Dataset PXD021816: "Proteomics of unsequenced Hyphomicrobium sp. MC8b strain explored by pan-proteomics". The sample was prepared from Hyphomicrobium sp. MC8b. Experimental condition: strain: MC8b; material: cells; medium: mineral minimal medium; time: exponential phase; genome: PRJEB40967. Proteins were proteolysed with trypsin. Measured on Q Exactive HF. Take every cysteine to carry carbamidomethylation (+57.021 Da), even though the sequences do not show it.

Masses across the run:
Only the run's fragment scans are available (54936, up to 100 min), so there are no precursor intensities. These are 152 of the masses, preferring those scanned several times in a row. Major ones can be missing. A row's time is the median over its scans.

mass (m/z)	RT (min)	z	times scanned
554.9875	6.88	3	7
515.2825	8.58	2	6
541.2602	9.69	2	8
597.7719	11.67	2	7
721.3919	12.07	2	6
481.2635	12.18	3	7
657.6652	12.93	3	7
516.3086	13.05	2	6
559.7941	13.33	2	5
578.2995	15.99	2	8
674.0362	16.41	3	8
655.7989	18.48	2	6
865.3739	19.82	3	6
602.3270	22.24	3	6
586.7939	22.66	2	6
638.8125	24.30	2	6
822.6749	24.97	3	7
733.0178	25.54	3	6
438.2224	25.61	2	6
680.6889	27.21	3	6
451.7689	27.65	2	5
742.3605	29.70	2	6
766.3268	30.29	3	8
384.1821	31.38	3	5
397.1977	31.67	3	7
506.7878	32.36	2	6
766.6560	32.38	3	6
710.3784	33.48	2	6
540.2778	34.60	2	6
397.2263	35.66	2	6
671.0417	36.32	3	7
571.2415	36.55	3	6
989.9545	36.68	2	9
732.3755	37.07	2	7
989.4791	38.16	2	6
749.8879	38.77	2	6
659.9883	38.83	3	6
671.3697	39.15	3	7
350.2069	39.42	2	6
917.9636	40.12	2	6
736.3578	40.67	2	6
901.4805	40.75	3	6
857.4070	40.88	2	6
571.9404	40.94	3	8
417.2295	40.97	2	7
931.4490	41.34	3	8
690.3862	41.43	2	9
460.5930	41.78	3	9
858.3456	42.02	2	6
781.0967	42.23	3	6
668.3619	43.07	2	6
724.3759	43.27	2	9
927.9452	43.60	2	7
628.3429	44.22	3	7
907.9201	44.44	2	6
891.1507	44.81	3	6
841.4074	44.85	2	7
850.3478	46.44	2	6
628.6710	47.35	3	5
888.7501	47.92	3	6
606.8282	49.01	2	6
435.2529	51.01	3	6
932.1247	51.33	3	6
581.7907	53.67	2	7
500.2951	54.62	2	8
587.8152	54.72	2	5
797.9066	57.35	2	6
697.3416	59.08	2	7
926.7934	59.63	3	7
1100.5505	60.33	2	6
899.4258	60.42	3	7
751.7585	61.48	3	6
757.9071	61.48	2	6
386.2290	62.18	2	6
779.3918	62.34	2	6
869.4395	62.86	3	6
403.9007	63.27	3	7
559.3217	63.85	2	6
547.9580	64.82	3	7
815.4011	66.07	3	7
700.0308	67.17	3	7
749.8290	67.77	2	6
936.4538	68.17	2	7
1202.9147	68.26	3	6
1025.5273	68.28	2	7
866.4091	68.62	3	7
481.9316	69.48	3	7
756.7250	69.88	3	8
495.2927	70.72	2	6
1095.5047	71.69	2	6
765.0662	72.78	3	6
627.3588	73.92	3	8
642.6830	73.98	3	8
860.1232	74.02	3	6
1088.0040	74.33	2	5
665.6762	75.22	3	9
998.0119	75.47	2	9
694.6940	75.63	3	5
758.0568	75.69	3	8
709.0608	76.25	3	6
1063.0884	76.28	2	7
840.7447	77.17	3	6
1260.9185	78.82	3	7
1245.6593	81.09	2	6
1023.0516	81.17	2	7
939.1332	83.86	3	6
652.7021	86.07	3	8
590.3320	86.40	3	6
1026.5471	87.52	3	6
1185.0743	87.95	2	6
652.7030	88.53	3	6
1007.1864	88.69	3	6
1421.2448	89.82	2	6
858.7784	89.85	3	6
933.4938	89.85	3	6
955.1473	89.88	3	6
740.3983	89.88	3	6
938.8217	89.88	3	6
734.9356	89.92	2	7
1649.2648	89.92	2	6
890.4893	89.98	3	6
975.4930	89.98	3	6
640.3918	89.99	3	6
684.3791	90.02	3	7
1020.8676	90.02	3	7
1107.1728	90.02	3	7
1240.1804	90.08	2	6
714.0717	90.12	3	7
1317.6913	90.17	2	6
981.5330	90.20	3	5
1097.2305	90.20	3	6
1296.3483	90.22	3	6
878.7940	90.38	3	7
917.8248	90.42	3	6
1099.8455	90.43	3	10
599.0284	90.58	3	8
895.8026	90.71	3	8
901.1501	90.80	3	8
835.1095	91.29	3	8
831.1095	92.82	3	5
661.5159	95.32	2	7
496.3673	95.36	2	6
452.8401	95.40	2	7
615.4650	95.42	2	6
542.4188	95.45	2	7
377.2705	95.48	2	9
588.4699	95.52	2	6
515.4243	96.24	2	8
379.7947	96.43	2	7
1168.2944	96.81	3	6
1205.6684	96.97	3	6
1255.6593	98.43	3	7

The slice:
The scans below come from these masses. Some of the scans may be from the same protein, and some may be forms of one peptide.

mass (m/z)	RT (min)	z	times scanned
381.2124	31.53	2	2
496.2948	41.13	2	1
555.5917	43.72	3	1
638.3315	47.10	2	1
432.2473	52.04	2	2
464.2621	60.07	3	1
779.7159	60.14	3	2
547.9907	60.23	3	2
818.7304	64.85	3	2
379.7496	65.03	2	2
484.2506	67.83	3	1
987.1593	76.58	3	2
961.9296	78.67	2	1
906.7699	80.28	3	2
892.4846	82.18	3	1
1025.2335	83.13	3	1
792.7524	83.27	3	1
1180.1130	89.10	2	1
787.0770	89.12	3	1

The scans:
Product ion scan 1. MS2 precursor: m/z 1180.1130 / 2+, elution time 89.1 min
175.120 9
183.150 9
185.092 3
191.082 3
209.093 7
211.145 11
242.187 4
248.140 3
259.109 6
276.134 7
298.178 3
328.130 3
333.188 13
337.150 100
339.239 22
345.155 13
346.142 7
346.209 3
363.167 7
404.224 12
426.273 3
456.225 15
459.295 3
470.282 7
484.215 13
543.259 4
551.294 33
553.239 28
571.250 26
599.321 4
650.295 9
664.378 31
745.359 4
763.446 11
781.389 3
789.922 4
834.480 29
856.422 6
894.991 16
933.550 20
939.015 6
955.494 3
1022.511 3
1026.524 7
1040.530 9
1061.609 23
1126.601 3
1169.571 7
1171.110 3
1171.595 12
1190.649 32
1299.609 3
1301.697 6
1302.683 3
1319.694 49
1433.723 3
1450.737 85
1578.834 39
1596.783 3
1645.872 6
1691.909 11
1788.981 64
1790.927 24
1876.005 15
Match: (pyro)-QPQFSPLKMEEQVAVIFAGTR
Confidence: 0.99
Not ruled out: none
Protein: ATP synthase subunit alpha (atpA, N0BI75, Hyphomicrobium denitrificans)
Annotation: 337.150 (b3); 1450.737 (y13); 1788.981 (y16); 1319.694 (y12); 1578.834 (y14); 551.294 (y5); 1190.649 (y11); 664.378 (y6); 834.480 (y8); 553.239 (b5-H2O); 571.250 (b5); 1790.927 (b16-H2O); 1061.609 (y10); 339.239 (int(PLK)); 933.550 (y9); 894.991 (y16++); 456.225 (a4); 1876.005 (y17); 484.215 (b4); 333.188 (y3); 345.155 (int(QFS-H2O)); 1171.595 (prec-NH3++); 404.224 (y4); 211.145 (int(PL)); 1691.909 (y15); 763.446 (y7); 175.120 (y1); 183.150 (int(PL-CO)); 1040.530 (b9); 650.295 (b6-H2O); 1169.571 (b10); 470.282 (int(PLKM)); 276.134 (int(QF)); 363.167 (int(QFS)); 209.093 (b2); 1301.697 (y12-H2O); 599.321 (int(PLKME)); 789.922 (y14++); 242.187 (int(LK)); 543.259 (a5); 191.082 (b2-H2O); 1596.783 (b14); 426.273 (int(SPLK)); 248.140 (int(QF-CO)); 298.178 (int(SPL)); 1302.683 (y12-NH3); 1433.723 (y13-NH3); 1171.110 (prec-H2O++); 781.389 (b7); 1022.511 (b9-H2O); 185.092 (int(SP))

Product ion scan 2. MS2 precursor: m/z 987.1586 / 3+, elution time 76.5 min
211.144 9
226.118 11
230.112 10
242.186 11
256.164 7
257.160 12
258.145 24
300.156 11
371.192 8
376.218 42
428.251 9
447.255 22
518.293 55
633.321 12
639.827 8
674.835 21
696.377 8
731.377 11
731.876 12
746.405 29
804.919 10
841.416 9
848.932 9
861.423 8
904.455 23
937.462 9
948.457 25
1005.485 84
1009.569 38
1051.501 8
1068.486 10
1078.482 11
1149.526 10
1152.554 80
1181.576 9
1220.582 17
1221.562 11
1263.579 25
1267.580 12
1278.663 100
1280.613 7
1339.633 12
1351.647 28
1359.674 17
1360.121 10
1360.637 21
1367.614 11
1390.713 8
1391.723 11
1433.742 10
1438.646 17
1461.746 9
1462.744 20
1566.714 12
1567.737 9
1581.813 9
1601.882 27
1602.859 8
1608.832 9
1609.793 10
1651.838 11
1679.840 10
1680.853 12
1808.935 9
Match: IKGELAQYREMAAFAQFGSDLDAATQK
Confidence: 0.99
Not ruled out: none
Protein: ATP synthase subunit alpha (atpA, N0BI75, Hyphomicrobium denitrificans)
Annotation: 1005.485 (y10); 1152.554 (y11); 518.293 (y5); 376.218 (y3); 746.405 (y7); 1351.647 (y13); 948.457 (y9); 1263.579 (y12-NH3); 258.145 (y2-NH3); 904.455 (b16++); 447.255 (y4); 1680.853 (b15 13C); 257.160 (y2-H2O); 633.321 (y6); 731.876 (b13++ 13C); 731.377 (b13++); 242.186 (b2); 300.156 (int(GEL)); 1391.723 (b12 13C); 1679.840 (b15); 804.919 (b14++); 230.112 (int(TQ)); 1461.746 (b13); 1608.832 (b14); 428.251 (b4); 371.192 (int(GELA)); 861.423 (y8); 1390.713 (b12); 1280.613 (y12)

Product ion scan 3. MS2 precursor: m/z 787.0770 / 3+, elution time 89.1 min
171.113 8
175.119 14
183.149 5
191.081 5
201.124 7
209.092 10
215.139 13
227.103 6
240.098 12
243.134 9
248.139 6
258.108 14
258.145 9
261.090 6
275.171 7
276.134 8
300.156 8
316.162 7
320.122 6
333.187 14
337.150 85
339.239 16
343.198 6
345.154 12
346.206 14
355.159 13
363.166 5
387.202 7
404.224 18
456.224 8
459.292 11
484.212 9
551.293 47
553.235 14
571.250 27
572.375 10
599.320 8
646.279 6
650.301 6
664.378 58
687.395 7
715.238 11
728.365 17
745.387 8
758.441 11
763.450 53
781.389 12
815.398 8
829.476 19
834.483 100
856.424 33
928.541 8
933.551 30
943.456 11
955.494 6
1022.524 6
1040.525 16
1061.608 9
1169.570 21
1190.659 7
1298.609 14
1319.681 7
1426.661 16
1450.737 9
The same neutral mass as scan 1, in a different charge state and at about the same time. Recurring here: scan 1's y6, y7, y8, y9, y10, y11, y12 and y13.
Match: (pyro)-QPQFSPLKMEEQVAVIFAGTR
Confidence: 0.99
Not ruled out: none
Protein: ATP synthase subunit alpha (atpA, N0BI75, Hyphomicrobium denitrificans)
Annotation: 834.483 (y8); 337.150 (b3); 664.378 (y6); 763.450 (y7); 551.293 (y5); 933.551 (y9); 571.250 (b5); 1169.570 (b10); 404.224 (y4); 728.365 (int(PLKMEE)); 1426.661 (b12); 1040.525 (b9); 339.239 (int(PLK)); 333.187 (y3); 175.119 (y1); 258.108 (int(EQ)); 553.235 (b5-H2O); 1298.609 (b11); 781.389 (b7); 240.098 (int(EQ-H2O)); 345.154 (int(QFS-H2O)); 209.092 (b2); 1061.608 (y10); 1450.737 (y13); 599.320 (int(PLKME)); 276.134 (int(QF)); 171.113 (int(VA)); 1190.659 (y11); 387.202 (y4-NH3); 316.162 (y3-NH3); 1319.681 (y12); 248.139 (int(QF-CO)); 320.122 (b3-NH3); 1022.524 (b9-H2O); 261.090 (int(ME)); 650.301 (b6-H2O); 363.166 (int(QFS)); 191.081 (b2-H2O)

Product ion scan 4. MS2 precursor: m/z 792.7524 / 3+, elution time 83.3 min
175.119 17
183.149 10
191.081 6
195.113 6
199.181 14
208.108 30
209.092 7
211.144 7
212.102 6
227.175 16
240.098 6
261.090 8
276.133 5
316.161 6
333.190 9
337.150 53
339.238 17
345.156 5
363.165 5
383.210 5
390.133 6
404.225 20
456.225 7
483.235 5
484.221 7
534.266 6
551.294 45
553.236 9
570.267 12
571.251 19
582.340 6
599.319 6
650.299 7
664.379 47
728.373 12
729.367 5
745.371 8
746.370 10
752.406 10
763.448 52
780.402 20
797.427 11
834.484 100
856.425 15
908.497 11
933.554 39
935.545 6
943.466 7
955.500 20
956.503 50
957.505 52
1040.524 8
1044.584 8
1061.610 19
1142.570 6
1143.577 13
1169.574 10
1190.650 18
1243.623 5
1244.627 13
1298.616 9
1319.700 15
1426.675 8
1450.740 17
Compared with scan 1, the neutral mass is about 17.02 Da heavier. Recurring here: scan 1's y6, y7, y8, y9, y10, y11, y12 and y13.
Match: QPQFSPLKMEEQVAVIFAGTR
Confidence: 0.99
Not ruled out: none
Protein: ATP synthase subunit alpha (atpA, N0BI75, Hyphomicrobium denitrificans)
Annotation: 834.484 (y8); 337.150 (b3-NH3); 763.448 (y7); 664.379 (y6); 551.294 (y5); 933.554 (y9); 208.108 (b2-H2O); 780.402 (b7-H2O); 404.225 (y4); 1061.610 (y10); 571.251 (b5-NH3); 1190.650 (y11); 1450.740 (y13); 339.238 (int(PLK)); 175.119 (y1); 1319.700 (y12); 570.267 (b5-H2O); 908.497 (b8-H2O); 1169.574 (b10-NH3); 183.149 (int(PL-CO)); 1298.616 (b11-NH3); 333.190 (y3); 1044.584 (y10-NH3); 1426.675 (b12-NH3); 1040.524 (b9-NH3); 261.090 (int(ME)); 211.144 (int(PL)); 484.221 (b4-NH3); 209.092 (b2-NH3); 316.161 (y3-NH3); 599.319 (int(PLKME)); 390.133 (int(MEE)); 534.266 (y5-NH3); 363.165 (int(QFS)); 345.156 (int(QFS-H2O)); 483.235 (b4-H2O); 276.133 (int(QF))

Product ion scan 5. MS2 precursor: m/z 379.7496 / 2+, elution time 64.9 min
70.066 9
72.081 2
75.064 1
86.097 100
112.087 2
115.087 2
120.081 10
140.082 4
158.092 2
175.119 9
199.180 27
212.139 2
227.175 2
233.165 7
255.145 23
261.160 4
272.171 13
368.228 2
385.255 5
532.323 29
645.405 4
Match: IIAASKR
Confidence: 0.30
Not ruled out: none
Protein: 2'-deoxycytidine 5'-triphosphate deaminase (HYPDE_22663, N0AYK2, Hyphomicrobium denitrificans), if the peptide is right
Annotation: 86.097 (imm(L/I)); 532.323 (y5); 199.180 (a2); 175.119 (y1); 645.405 (y6); 227.175 (b2); 158.092 (y1-NH3); 112.087 (imm(R-NH3))

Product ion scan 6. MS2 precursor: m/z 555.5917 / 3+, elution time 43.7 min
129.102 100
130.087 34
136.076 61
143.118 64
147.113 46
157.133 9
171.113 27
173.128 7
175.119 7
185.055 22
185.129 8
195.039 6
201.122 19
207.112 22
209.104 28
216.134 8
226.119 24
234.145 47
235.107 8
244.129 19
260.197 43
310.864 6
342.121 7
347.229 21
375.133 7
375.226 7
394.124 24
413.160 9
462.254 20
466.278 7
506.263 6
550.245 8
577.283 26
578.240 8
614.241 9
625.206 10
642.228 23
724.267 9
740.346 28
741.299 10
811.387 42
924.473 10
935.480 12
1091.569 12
Match: DNGM(ox)HAVIAYDDLSK
Confidence: 0.99
Not ruled out: none
Protein: ATP synthase subunit alpha (atpA, N0BI75, Hyphomicrobium denitrificans)
Annotation: 129.102 (y1-H2O); 143.118 (int(AV-CO)); 136.076 (imm(Y)); 234.145 (y2); 147.113 (y1); 811.387 (y7); 130.087 (y1-NH3); 740.346 (y6); 209.104 (int(HA)); 171.113 (int(AV)); 577.283 (y5); 394.124 (int(YDD)); 642.228 (b6); 207.112 (int(AY-CO)); 347.229 (y3); 462.254 (y4); 201.122 (int(LS)); 625.206 (b6-NH3); 741.299 (b7); 924.473 (y8); 157.133 (int(IA-CO)); 724.267 (b7-NH3); 413.160 (int(GM(ox)HA)); 235.107 (int(AY)); 216.134 (y2-H2O); 185.129 (int(IA)); 173.128 (int(LS-CO)); 342.121 (int(GM(ox)H))

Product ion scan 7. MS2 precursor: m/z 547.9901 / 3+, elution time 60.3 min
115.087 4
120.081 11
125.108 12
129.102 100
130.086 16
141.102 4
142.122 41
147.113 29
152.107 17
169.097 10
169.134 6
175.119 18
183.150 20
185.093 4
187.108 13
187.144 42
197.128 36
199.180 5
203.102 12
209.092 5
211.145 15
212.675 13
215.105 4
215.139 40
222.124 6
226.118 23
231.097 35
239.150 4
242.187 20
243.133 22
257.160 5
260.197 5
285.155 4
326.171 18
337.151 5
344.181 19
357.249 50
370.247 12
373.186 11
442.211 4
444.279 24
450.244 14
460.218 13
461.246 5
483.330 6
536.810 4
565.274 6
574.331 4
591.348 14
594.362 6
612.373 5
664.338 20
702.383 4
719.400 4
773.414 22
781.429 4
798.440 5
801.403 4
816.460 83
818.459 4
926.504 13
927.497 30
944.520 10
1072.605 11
Match: LTELLKQPQFSPLK
Confidence: 0.99
Not ruled out: none
Protein: ATP synthase subunit alpha (atpA, N0BI75, Hyphomicrobium denitrificans)
Annotation: 129.102 (y1-H2O); 816.460 (y7); 357.249 (y3); 187.144 (a2); 215.139 (b2); 197.128 (b2-H2O); 231.097 (int(TE)); 927.497 (y8-NH3); 147.113 (y1); 444.279 (y4); 226.118 (int(QP)); 243.133 (int(EL)); 242.187 (y2-H2O); 183.150 (int(PL-CO)); 344.181 (b3); 326.171 (b3-H2O); 130.086 (y1-NH3); 211.145 (int(PL)); 591.348 (y5); 926.504 (y8-H2O); 460.218 (int(PQFS)); 203.102 (int(TE-CO)); 370.247 (int(LKQ)); 373.186 (int(PQF)); 1072.605 (y9); 120.081 (imm(F)); 944.520 (y8); 483.330 (int(LLKQ)); 257.160 (int(KQ)); 260.197 (y2); 536.810 (y9++); 702.383 (y6-NH3); 185.093 (int(SP)); 719.400 (y6)

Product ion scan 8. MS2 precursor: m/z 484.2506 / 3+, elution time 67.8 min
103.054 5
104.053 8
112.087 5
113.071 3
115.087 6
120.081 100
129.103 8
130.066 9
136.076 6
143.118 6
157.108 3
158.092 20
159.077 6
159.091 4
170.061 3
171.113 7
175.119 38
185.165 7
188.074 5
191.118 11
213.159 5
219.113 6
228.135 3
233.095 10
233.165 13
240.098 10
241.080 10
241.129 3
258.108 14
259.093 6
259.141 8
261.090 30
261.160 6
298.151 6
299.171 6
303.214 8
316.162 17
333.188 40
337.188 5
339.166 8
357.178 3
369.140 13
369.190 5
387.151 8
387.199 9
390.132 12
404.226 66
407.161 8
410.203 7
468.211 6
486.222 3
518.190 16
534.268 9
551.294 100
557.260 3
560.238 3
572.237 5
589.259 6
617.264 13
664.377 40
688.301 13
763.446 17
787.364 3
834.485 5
Against scan 4, the neutral mass is about 925.51 Da lighter. Shared peaks include that scan's y1, y3, y4, y5, y6, y7 and y8.
Match: MEEQVAVIFAGTR
Confidence: 0.99
Not ruled out: none
Protein: ATP synthase subunit alpha (atpA, N0BI75, Hyphomicrobium denitrificans)
Annotation: 120.081 (imm(F)); 551.294 (y5); 404.226 (y4); 664.377 (y6); 333.188 (y3); 175.119 (y1); 261.090 (b2); 158.092 (y1-NH3); 316.162 (y3-NH3); 763.446 (y7); 518.190 (b4); 258.108 (int(EQ)); 617.264 (b5); 688.301 (b6); 369.140 (int(EEQ-H2O)); 233.165 (int(IF-CO)); 390.132 (b3); 191.118 (int(FA-CO)); 233.095 (a2); 240.098 (int(EQ-H2O)); 241.080 (int(EE-H2O)); 387.199 (y4-NH3); 534.268 (y5-NH3); 259.141 (y2-NH3); 387.151 (int(EEQ)); 339.166 (int(EQV-H2O)); 104.053 (imm(M)); 185.165 (int(VI-CO)); 171.113 (int(VA)); 219.113 (int(FA)); 259.093 (int(EE)); 299.171 (int(QVA)); 159.077 (int(GT)); 261.160 (int(IF)); 143.118 (int(VA-CO)); 112.087 (imm(R-NH3)); 834.485 (y8); 213.159 (int(VI)); 228.135 (int(QV)); 787.364 (b7); 357.178 (int(EQV)); 486.222 (int(EEQV)); 157.108 (y1-H2O)

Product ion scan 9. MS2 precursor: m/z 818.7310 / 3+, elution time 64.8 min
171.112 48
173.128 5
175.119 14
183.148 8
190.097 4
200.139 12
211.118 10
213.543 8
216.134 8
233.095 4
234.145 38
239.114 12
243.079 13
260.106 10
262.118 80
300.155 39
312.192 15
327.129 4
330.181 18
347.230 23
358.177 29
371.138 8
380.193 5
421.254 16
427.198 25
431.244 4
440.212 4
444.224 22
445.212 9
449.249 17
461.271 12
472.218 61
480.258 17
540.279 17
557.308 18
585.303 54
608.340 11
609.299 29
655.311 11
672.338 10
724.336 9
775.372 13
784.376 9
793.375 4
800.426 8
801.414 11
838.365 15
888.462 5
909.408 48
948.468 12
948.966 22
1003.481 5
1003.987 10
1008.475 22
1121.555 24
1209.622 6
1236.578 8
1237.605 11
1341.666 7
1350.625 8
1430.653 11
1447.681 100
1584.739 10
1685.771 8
Match: no peptide assigned

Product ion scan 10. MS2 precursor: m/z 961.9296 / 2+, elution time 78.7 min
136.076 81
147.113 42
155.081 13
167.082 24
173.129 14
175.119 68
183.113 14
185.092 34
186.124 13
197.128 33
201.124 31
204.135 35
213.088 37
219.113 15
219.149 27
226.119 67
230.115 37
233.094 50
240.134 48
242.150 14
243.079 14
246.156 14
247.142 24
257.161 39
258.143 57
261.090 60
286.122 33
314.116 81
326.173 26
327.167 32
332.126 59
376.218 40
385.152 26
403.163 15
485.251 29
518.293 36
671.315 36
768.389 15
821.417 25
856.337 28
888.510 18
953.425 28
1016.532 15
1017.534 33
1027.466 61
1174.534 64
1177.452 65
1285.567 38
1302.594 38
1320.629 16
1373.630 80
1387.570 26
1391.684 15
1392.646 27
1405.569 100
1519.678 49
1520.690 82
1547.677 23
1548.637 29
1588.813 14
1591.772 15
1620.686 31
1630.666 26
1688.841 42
Match: EMAAFAQFGSDLDAATQK + a sodium ion in place of a proton (+21.982 Da) (site open)
Confidence: 0.90
Not ruled out: none
Protein: ATP synthase subunit alpha (atpA, N0BI75, Hyphomicrobium denitrificans)
Annotation: 1405.569 (b13); 1520.690 (y14); 314.116 (b3-H2O); 1373.630 (y13); 1174.534 (y11); 1027.466 (y10); 261.090 (b2); 332.126 (b3); 258.143 (y2-NH3); 233.094 (a2); 147.113 (y1); 376.218 (y3); 257.161 (y2-H2O); 1285.567 (y12-NH3); 1302.594 (y12); 230.115 (int(TQ)); 518.293 (y5); 953.425 (b9); 1387.570 (b13-H2O); 1630.666 (b16-H2O); 385.152 (b4-H2O); 403.163 (b4); 219.113 (int(AF)); 768.389 (y7); 243.079 (b2-H2O)

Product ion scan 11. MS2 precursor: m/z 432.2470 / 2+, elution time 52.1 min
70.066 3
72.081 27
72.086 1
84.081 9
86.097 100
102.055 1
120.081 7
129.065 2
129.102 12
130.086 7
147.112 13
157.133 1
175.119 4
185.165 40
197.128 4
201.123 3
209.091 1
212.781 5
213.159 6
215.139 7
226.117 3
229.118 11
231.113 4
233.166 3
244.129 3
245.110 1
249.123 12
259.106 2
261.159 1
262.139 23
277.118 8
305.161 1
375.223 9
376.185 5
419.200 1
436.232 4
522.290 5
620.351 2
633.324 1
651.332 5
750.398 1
Match: LVEFLDK
Confidence: 0.99
Not ruled out: none
Protein: ATP synthase subunit alpha (atpA, N0BI75, Hyphomicrobium denitrificans)
Annotation: 86.097 (imm(L/I)); 185.165 (a2); 72.081 (imm(V)); 262.139 (y2); 147.112 (y1); 129.102 (y1-H2O); 249.123 (int(EF-CO)); 229.118 (int(VE)); 375.223 (y3); 84.081 (imm(K-NH3)); 277.118 (int(EF)); 130.086 (y1-NH3); 120.081 (imm(F)); 213.159 (b2); 376.185 (int(VEF)); 651.332 (y5); 522.290 (y4); 201.123 (int(VE-CO)); 244.129 (y2-H2O); 233.166 (int(FL-CO)); 259.106 (int(EF-H2O)); 633.324 (y5-H2O); 261.159 (int(FL)); 102.055 (imm(E)); 750.398 (y6); 245.110 (y2-NH3)

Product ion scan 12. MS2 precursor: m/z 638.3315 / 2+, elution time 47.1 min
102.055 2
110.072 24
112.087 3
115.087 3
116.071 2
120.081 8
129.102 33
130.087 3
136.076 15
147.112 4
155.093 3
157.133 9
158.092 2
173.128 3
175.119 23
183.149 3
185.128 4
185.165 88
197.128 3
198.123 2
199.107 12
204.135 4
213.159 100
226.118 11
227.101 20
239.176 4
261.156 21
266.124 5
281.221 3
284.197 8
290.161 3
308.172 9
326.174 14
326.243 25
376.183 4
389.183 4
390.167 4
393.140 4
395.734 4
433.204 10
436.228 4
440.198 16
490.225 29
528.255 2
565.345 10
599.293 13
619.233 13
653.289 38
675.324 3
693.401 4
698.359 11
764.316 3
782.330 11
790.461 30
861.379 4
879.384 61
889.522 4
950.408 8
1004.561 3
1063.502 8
Match: LVLAPEYGGDGGK
Confidence: 0.99
Not ruled out: none
Protein: Glucose/arabinose dehydrogenase, beta-propeller fold (SAMN04488557_1898, A0A1I7NF26, Hyphomicrobium facile)
Annotation: 213.159 (b2); 185.165 (a2); 879.384 (y9); 653.289 (y7); 129.102 (y1-H2O); 490.225 (y6); 326.243 (b3); 261.156 (y3); 227.101 (int(PE)); 440.198 (y9++); 136.076 (imm(Y)); 619.233 (int(PEYGGD)); 199.107 (int(PE-CO)); 782.330 (y8); 433.204 (y5); 157.133 (int(LA-CO)); 284.197 (int(VLA)); 1063.502 (y11); 185.128 (int(LA)); 376.183 (y4); 393.140 (int(YGGD)); 147.112 (y1); 390.167 (int(PEY)); 204.135 (y2); 861.379 (y9-H2O); 764.316 (y8-H2O); 130.087 (y1-NH3); 102.055 (imm(E))

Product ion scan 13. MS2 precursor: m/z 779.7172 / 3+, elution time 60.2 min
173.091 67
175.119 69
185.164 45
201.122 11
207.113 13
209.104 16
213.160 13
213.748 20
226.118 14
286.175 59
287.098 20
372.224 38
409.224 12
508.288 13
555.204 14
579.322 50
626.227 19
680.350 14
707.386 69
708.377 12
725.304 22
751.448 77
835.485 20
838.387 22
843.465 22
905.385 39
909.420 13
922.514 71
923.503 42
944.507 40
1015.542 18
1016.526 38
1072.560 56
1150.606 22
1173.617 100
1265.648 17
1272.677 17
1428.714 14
Match: DNGMHAVIAYDDLSKQAVAYR
Confidence: 0.99
Not ruled out: none
Protein: ATP synthase subunit alpha (atpA, N0BI75, Hyphomicrobium denitrificans)
Annotation: 922.514 (y8); 707.386 (y6); 175.119 (y1); 579.322 (y5); 1150.606 (y10); 725.304 (b7); 838.387 (b8); 287.098 (b3); 835.485 (y7); 626.227 (b6); 1265.648 (y11); 555.204 (b5); 1428.714 (y12); 909.420 (b9); 508.288 (y4); 409.224 (y3)

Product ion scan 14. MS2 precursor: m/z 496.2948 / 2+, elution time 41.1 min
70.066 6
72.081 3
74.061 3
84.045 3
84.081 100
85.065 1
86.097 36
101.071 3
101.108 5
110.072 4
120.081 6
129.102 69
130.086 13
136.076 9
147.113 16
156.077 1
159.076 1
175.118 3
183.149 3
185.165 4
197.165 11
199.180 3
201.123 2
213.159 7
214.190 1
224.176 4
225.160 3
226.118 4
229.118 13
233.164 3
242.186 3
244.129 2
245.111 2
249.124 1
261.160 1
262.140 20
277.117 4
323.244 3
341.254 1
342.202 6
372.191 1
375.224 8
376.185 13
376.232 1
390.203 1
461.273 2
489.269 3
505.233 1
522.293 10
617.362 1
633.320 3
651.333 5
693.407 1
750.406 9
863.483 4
Relative to scan 11, the neutral mass is about 128.10 Da heavier. Recurring here: that scan's y1, y2, y3, y4, y5 and y6. Shifted by that mass: scan 11's b2 to 341.254 (b3 here).
Match: KLVEFLDK
Confidence: 0.99
Not ruled out: none
Protein: ATP synthase subunit alpha (atpA, N0BI75, Hyphomicrobium denitrificans)
Annotation: 84.081 (imm(K-NH3)); 129.102 (y1-H2O); 86.097 (imm(L/I)); 262.140 (y2); 147.113 (y1); 376.185 (int(VEF)); 130.086 (y1-NH3); 522.293 (y4); 750.406 (y6); 375.224 (y3); 342.202 (int(LVE)); 120.081 (imm(F)); 651.333 (y5); 101.108 (a1); 224.176 (b2-H2O); 863.483 (y7); 225.160 (b2-NH3); 72.081 (imm(V)); 633.320 (y5-H2O); 489.269 (int(LVEF)); 84.045 (imm(E-H2O)); 323.244 (b3-H2O); 242.186 (b2); 244.129 (y2-H2O); 245.111 (y2-NH3); 617.362 (b5); 214.190 (a2); 390.203 (int(EFL)); 372.191 (int(EFL-H2O)); 341.254 (b3)

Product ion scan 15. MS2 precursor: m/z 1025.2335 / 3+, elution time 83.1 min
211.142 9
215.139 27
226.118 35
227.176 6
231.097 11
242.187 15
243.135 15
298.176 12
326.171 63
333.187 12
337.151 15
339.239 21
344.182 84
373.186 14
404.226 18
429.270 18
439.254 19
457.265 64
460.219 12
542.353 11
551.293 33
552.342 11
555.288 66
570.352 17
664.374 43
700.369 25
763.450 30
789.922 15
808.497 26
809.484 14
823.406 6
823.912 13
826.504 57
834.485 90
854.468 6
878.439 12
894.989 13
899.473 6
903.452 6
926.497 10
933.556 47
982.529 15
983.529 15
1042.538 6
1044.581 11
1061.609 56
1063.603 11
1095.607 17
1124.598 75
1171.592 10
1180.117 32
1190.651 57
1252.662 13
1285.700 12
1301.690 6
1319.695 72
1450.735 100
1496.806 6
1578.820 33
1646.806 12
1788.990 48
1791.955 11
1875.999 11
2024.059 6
Against scan 4, this peptide measures about 697.44 Da heavier. Recurring here: scan 4's y6, y7, y8, y9, y10, y11, y12 and y13.
Match: LTELLKQPQFSPLKMEEQVAVIFAGTR
Confidence: 0.99
Not ruled out: none
Protein: ATP synthase subunit alpha (atpA, N0BI75, Hyphomicrobium denitrificans)
Annotation: 1450.735 (y13); 834.485 (y8); 344.182 (b3); 1124.598 (y20++); 1319.695 (y12); 457.265 (b4); 326.171 (b3-H2O); 826.504 (b7); 1190.651 (y11); 1061.609 (y10); 1788.990 (y16); 933.556 (y9); 664.374 (y6); 226.118 (int(QP)); 551.293 (y5); 1578.820 (y14); 1180.117 (y21-NH3++); 763.450 (y7); 215.139 (b2); 808.497 (b7-H2O); 339.239 (int(PLK)); 439.254 (b4-H2O); 404.226 (y4); 429.270 (a4); 570.352 (b5); 789.922 (y14++); 242.187 (int(LK)); 243.135 (int(EL)); 809.484 (b7-NH3); 373.186 (int(PQF)); 894.989 (y16++); 1252.662 (y22++); 460.219 (int(PQFS)); 333.187 (y3); 1285.700 (b11); 298.176 (int(SPL)); 552.342 (b5-H2O); 1044.581 (y10-NH3); 1875.999 (y17); 542.353 (a5); 231.097 (int(TE)); 211.142 (int(PL)); 1301.690 (y12-H2O); 227.176 (int(LL))

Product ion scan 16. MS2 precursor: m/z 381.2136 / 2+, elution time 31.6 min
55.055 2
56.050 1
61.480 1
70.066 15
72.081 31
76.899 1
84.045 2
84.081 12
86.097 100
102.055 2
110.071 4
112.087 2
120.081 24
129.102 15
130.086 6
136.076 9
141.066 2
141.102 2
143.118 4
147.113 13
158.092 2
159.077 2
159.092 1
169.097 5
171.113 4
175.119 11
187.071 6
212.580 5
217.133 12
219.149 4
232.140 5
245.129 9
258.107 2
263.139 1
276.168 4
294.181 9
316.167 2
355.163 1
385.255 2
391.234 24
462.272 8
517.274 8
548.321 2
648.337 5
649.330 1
Match: LGEAPFK
Confidence: 0.95
Not ruled out: none
Protein: Double-transmembrane region domain-containing protein (HYPDE_35473, N0BE26, Hyphomicrobium denitrificans)
Annotation: 86.097 (imm(L/I)); 391.234 (y3); 120.081 (imm(F)); 129.102 (y1-H2O); 70.066 (imm(P)); 147.113 (y1); 84.081 (imm(K-NH3)); 217.133 (int(PF-CO)); 294.181 (y2); 245.129 (int(PF)); 462.272 (y4); 187.071 (int(GE)); 130.086 (y1-NH3); 648.337 (y6); 169.097 (int(AP)); 143.118 (a2); 171.113 (b2); 84.045 (imm(E-H2O)); 102.055 (imm(E)); 258.107 (int(GEA)); 316.167 (int(APF)); 141.102 (int(AP-CO)); 159.077 (int(GE-CO)); 355.163 (int(GEAP))

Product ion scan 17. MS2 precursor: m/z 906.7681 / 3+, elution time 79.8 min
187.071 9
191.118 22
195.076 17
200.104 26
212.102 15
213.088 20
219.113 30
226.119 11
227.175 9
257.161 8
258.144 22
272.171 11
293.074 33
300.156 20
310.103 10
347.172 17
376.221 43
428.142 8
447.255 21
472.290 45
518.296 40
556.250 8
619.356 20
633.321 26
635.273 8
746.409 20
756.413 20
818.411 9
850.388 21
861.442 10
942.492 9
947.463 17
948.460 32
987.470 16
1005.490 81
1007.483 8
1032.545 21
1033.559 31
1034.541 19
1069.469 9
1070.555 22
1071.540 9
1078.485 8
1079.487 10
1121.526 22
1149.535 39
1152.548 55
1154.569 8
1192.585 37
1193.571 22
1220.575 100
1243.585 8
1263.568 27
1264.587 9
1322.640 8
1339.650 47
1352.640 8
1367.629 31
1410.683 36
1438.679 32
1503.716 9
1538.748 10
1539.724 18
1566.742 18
Against scan 2, this peptide measures about 241.17 Da lighter. The peaks in common include scan 2's y4, y5, y6, y7, y8, y9, y10 and y11. Moved by the same mass: scan 2's b12 to 1149.535 (b10 here), b13 to 1220.575 (b11 here), b15 to 1438.679 (b13 here).
Match: GELAQYREMAAFAQFGSDLDAATQK
Confidence: 0.99
Not ruled out: none
Protein: ATP synthase subunit alpha (atpA, N0BI75, Hyphomicrobium denitrificans)
Annotation: 1220.575 (b11); 1005.490 (y10); 1152.548 (y11); 1339.650 (a12); 376.221 (y3); 518.296 (y5); 1149.535 (b10); 1192.585 (a11); 1410.683 (a13); 1438.679 (b13); 948.460 (y9); 1367.629 (b12); 219.113 (int(AF)); 1263.568 (y12-NH3); 633.321 (y6); 200.104 (int(AQ)); 258.144 (y2-NH3); 191.118 (int(AF-CO)); 447.255 (y4); 300.156 (b3); 746.409 (y7); 1566.742 (b14); 947.463 (b8); 347.172 (int(FAQ)); 987.470 (y10-H2O); 1079.487 (b9 13C); 1538.748 (a14); 861.442 (y8); 187.071 (b2); 818.411 (b7); 257.161 (y2-H2O); 1322.640 (y24-NH3++); 1078.485 (b9)

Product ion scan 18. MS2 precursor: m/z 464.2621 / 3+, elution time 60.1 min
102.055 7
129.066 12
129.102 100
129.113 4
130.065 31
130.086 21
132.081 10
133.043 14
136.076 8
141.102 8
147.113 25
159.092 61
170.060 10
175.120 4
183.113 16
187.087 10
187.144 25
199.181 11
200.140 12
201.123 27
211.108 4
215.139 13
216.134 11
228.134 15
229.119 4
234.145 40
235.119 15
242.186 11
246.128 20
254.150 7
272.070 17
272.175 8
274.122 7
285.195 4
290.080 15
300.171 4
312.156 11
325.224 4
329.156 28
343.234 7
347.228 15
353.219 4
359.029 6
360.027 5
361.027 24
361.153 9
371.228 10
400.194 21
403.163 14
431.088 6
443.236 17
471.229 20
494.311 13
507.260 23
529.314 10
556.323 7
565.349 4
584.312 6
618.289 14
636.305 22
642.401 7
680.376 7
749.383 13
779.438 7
Match: unassigned

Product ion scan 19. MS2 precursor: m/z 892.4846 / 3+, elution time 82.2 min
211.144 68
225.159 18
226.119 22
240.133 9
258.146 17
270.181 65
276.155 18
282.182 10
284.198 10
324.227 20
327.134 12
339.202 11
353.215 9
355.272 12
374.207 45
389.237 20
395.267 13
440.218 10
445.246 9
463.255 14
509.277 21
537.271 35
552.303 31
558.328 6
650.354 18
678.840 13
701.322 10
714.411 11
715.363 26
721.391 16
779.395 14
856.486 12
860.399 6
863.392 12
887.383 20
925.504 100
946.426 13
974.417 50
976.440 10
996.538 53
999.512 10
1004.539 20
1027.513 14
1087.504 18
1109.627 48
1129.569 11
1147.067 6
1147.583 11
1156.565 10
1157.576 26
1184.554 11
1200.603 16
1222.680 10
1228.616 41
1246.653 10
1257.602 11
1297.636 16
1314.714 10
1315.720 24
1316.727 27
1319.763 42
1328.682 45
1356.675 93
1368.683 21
Match: VGLLSGESREEAQPLLAPLYYIEK
Confidence: 0.99
Not ruled out: none
Protein: Double-transmembrane region domain-containing protein (HYPDE_35473, N0BE26, Hyphomicrobium denitrificans)
Annotation: 925.504 (y7); 1356.675 (b13); 211.144 (int(PL)); 270.181 (b3); 996.538 (y8); 1109.627 (y9); 374.207 (int(PLY)); 1328.682 (a13); 1319.763 (y11); 1228.616 (b12); 537.271 (int(PLYY)); 552.303 (y4); 715.363 (y5); 1157.576 (b11); 226.119 (int(QP)); 324.227 (int(PLL)); 389.237 (y3); 276.155 (y2); 650.354 (int(PLYYI)); 258.146 (y2-H2O); 779.395 (int(PLYYIE)); 463.255 (y7++); 395.267 (int(PLLA)); 678.840 (b13++); 327.134 (int(YY)); 339.202 (int(QPL)); 282.182 (int(LAP)); 284.198 (int(GLL)); 440.218 (int(LYY)); 445.246 (int(APLY))

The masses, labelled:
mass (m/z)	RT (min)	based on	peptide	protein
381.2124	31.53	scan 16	LGEAPFK	Double-transmembrane region domain-containing protein (N0BE26)
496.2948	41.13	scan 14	KLVEFLDK	atpA
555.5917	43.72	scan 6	DNGM(ox)HAVIAYDDLSK	atpA
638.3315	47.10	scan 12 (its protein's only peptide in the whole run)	LVLAPEYGGDGGK	Glucose/arabinose dehydrogenase, beta-propeller fold (A0A1I7NF26) (rests on one peptide)
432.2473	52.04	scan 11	LVEFLDK	atpA
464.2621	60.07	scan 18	unknown	-
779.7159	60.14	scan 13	DNGMHAVIAYDDLSKQAVAYR	atpA
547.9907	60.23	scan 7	LTELLKQPQFSPLK	atpA
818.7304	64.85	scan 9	unknown	-
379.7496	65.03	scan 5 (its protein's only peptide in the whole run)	IIAASKR (only a guess)	2'-deoxycytidine 5'-triphosphate deaminase (N0AYK2), if the peptide is right (rests on one peptide)
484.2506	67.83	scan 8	MEEQVAVIFAGTR	atpA
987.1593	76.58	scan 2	IKGELAQYREMAAFAQFGSDLDAATQK	atpA
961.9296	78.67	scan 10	EMAAFAQFGSDLDAATQK + a sodium ion in place of a proton (+21.982 Da) (site open)	atpA
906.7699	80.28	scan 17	GELAQYREMAAFAQFGSDLDAATQK	atpA
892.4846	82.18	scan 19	VGLLSGESREEAQPLLAPLYYIEK	Double-transmembrane region domain-containing protein (N0BE26)
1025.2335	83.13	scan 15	LTELLKQPQFSPLKMEEQVAVIFAGTR	atpA
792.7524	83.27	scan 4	QPQFSPLKMEEQVAVIFAGTR	atpA
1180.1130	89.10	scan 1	(pyro)-QPQFSPLKMEEQVAVIFAGTR	atpA
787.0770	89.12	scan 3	(pyro)-QPQFSPLKMEEQVAVIFAGTR	atpA

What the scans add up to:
- Scans 1, 2, 3, 4, 6, 7, 8, 10, 11, 13, 14, 15 and 17: 11 peptides of ATP synthase subunit alpha (atpA, N0BI75, Hyphomicrobium denitrificans). These scans cover residues 259-279, 390-416, 424-450 and 495-502 of its 509 residues.
- Scans 16 and 19: 2 peptides of Double-transmembrane region domain-containing protein (HYPDE_35473, N0BE26, Hyphomicrobium denitrificans). These scans cover residues 269-275 and 323-346 of its 993 residues.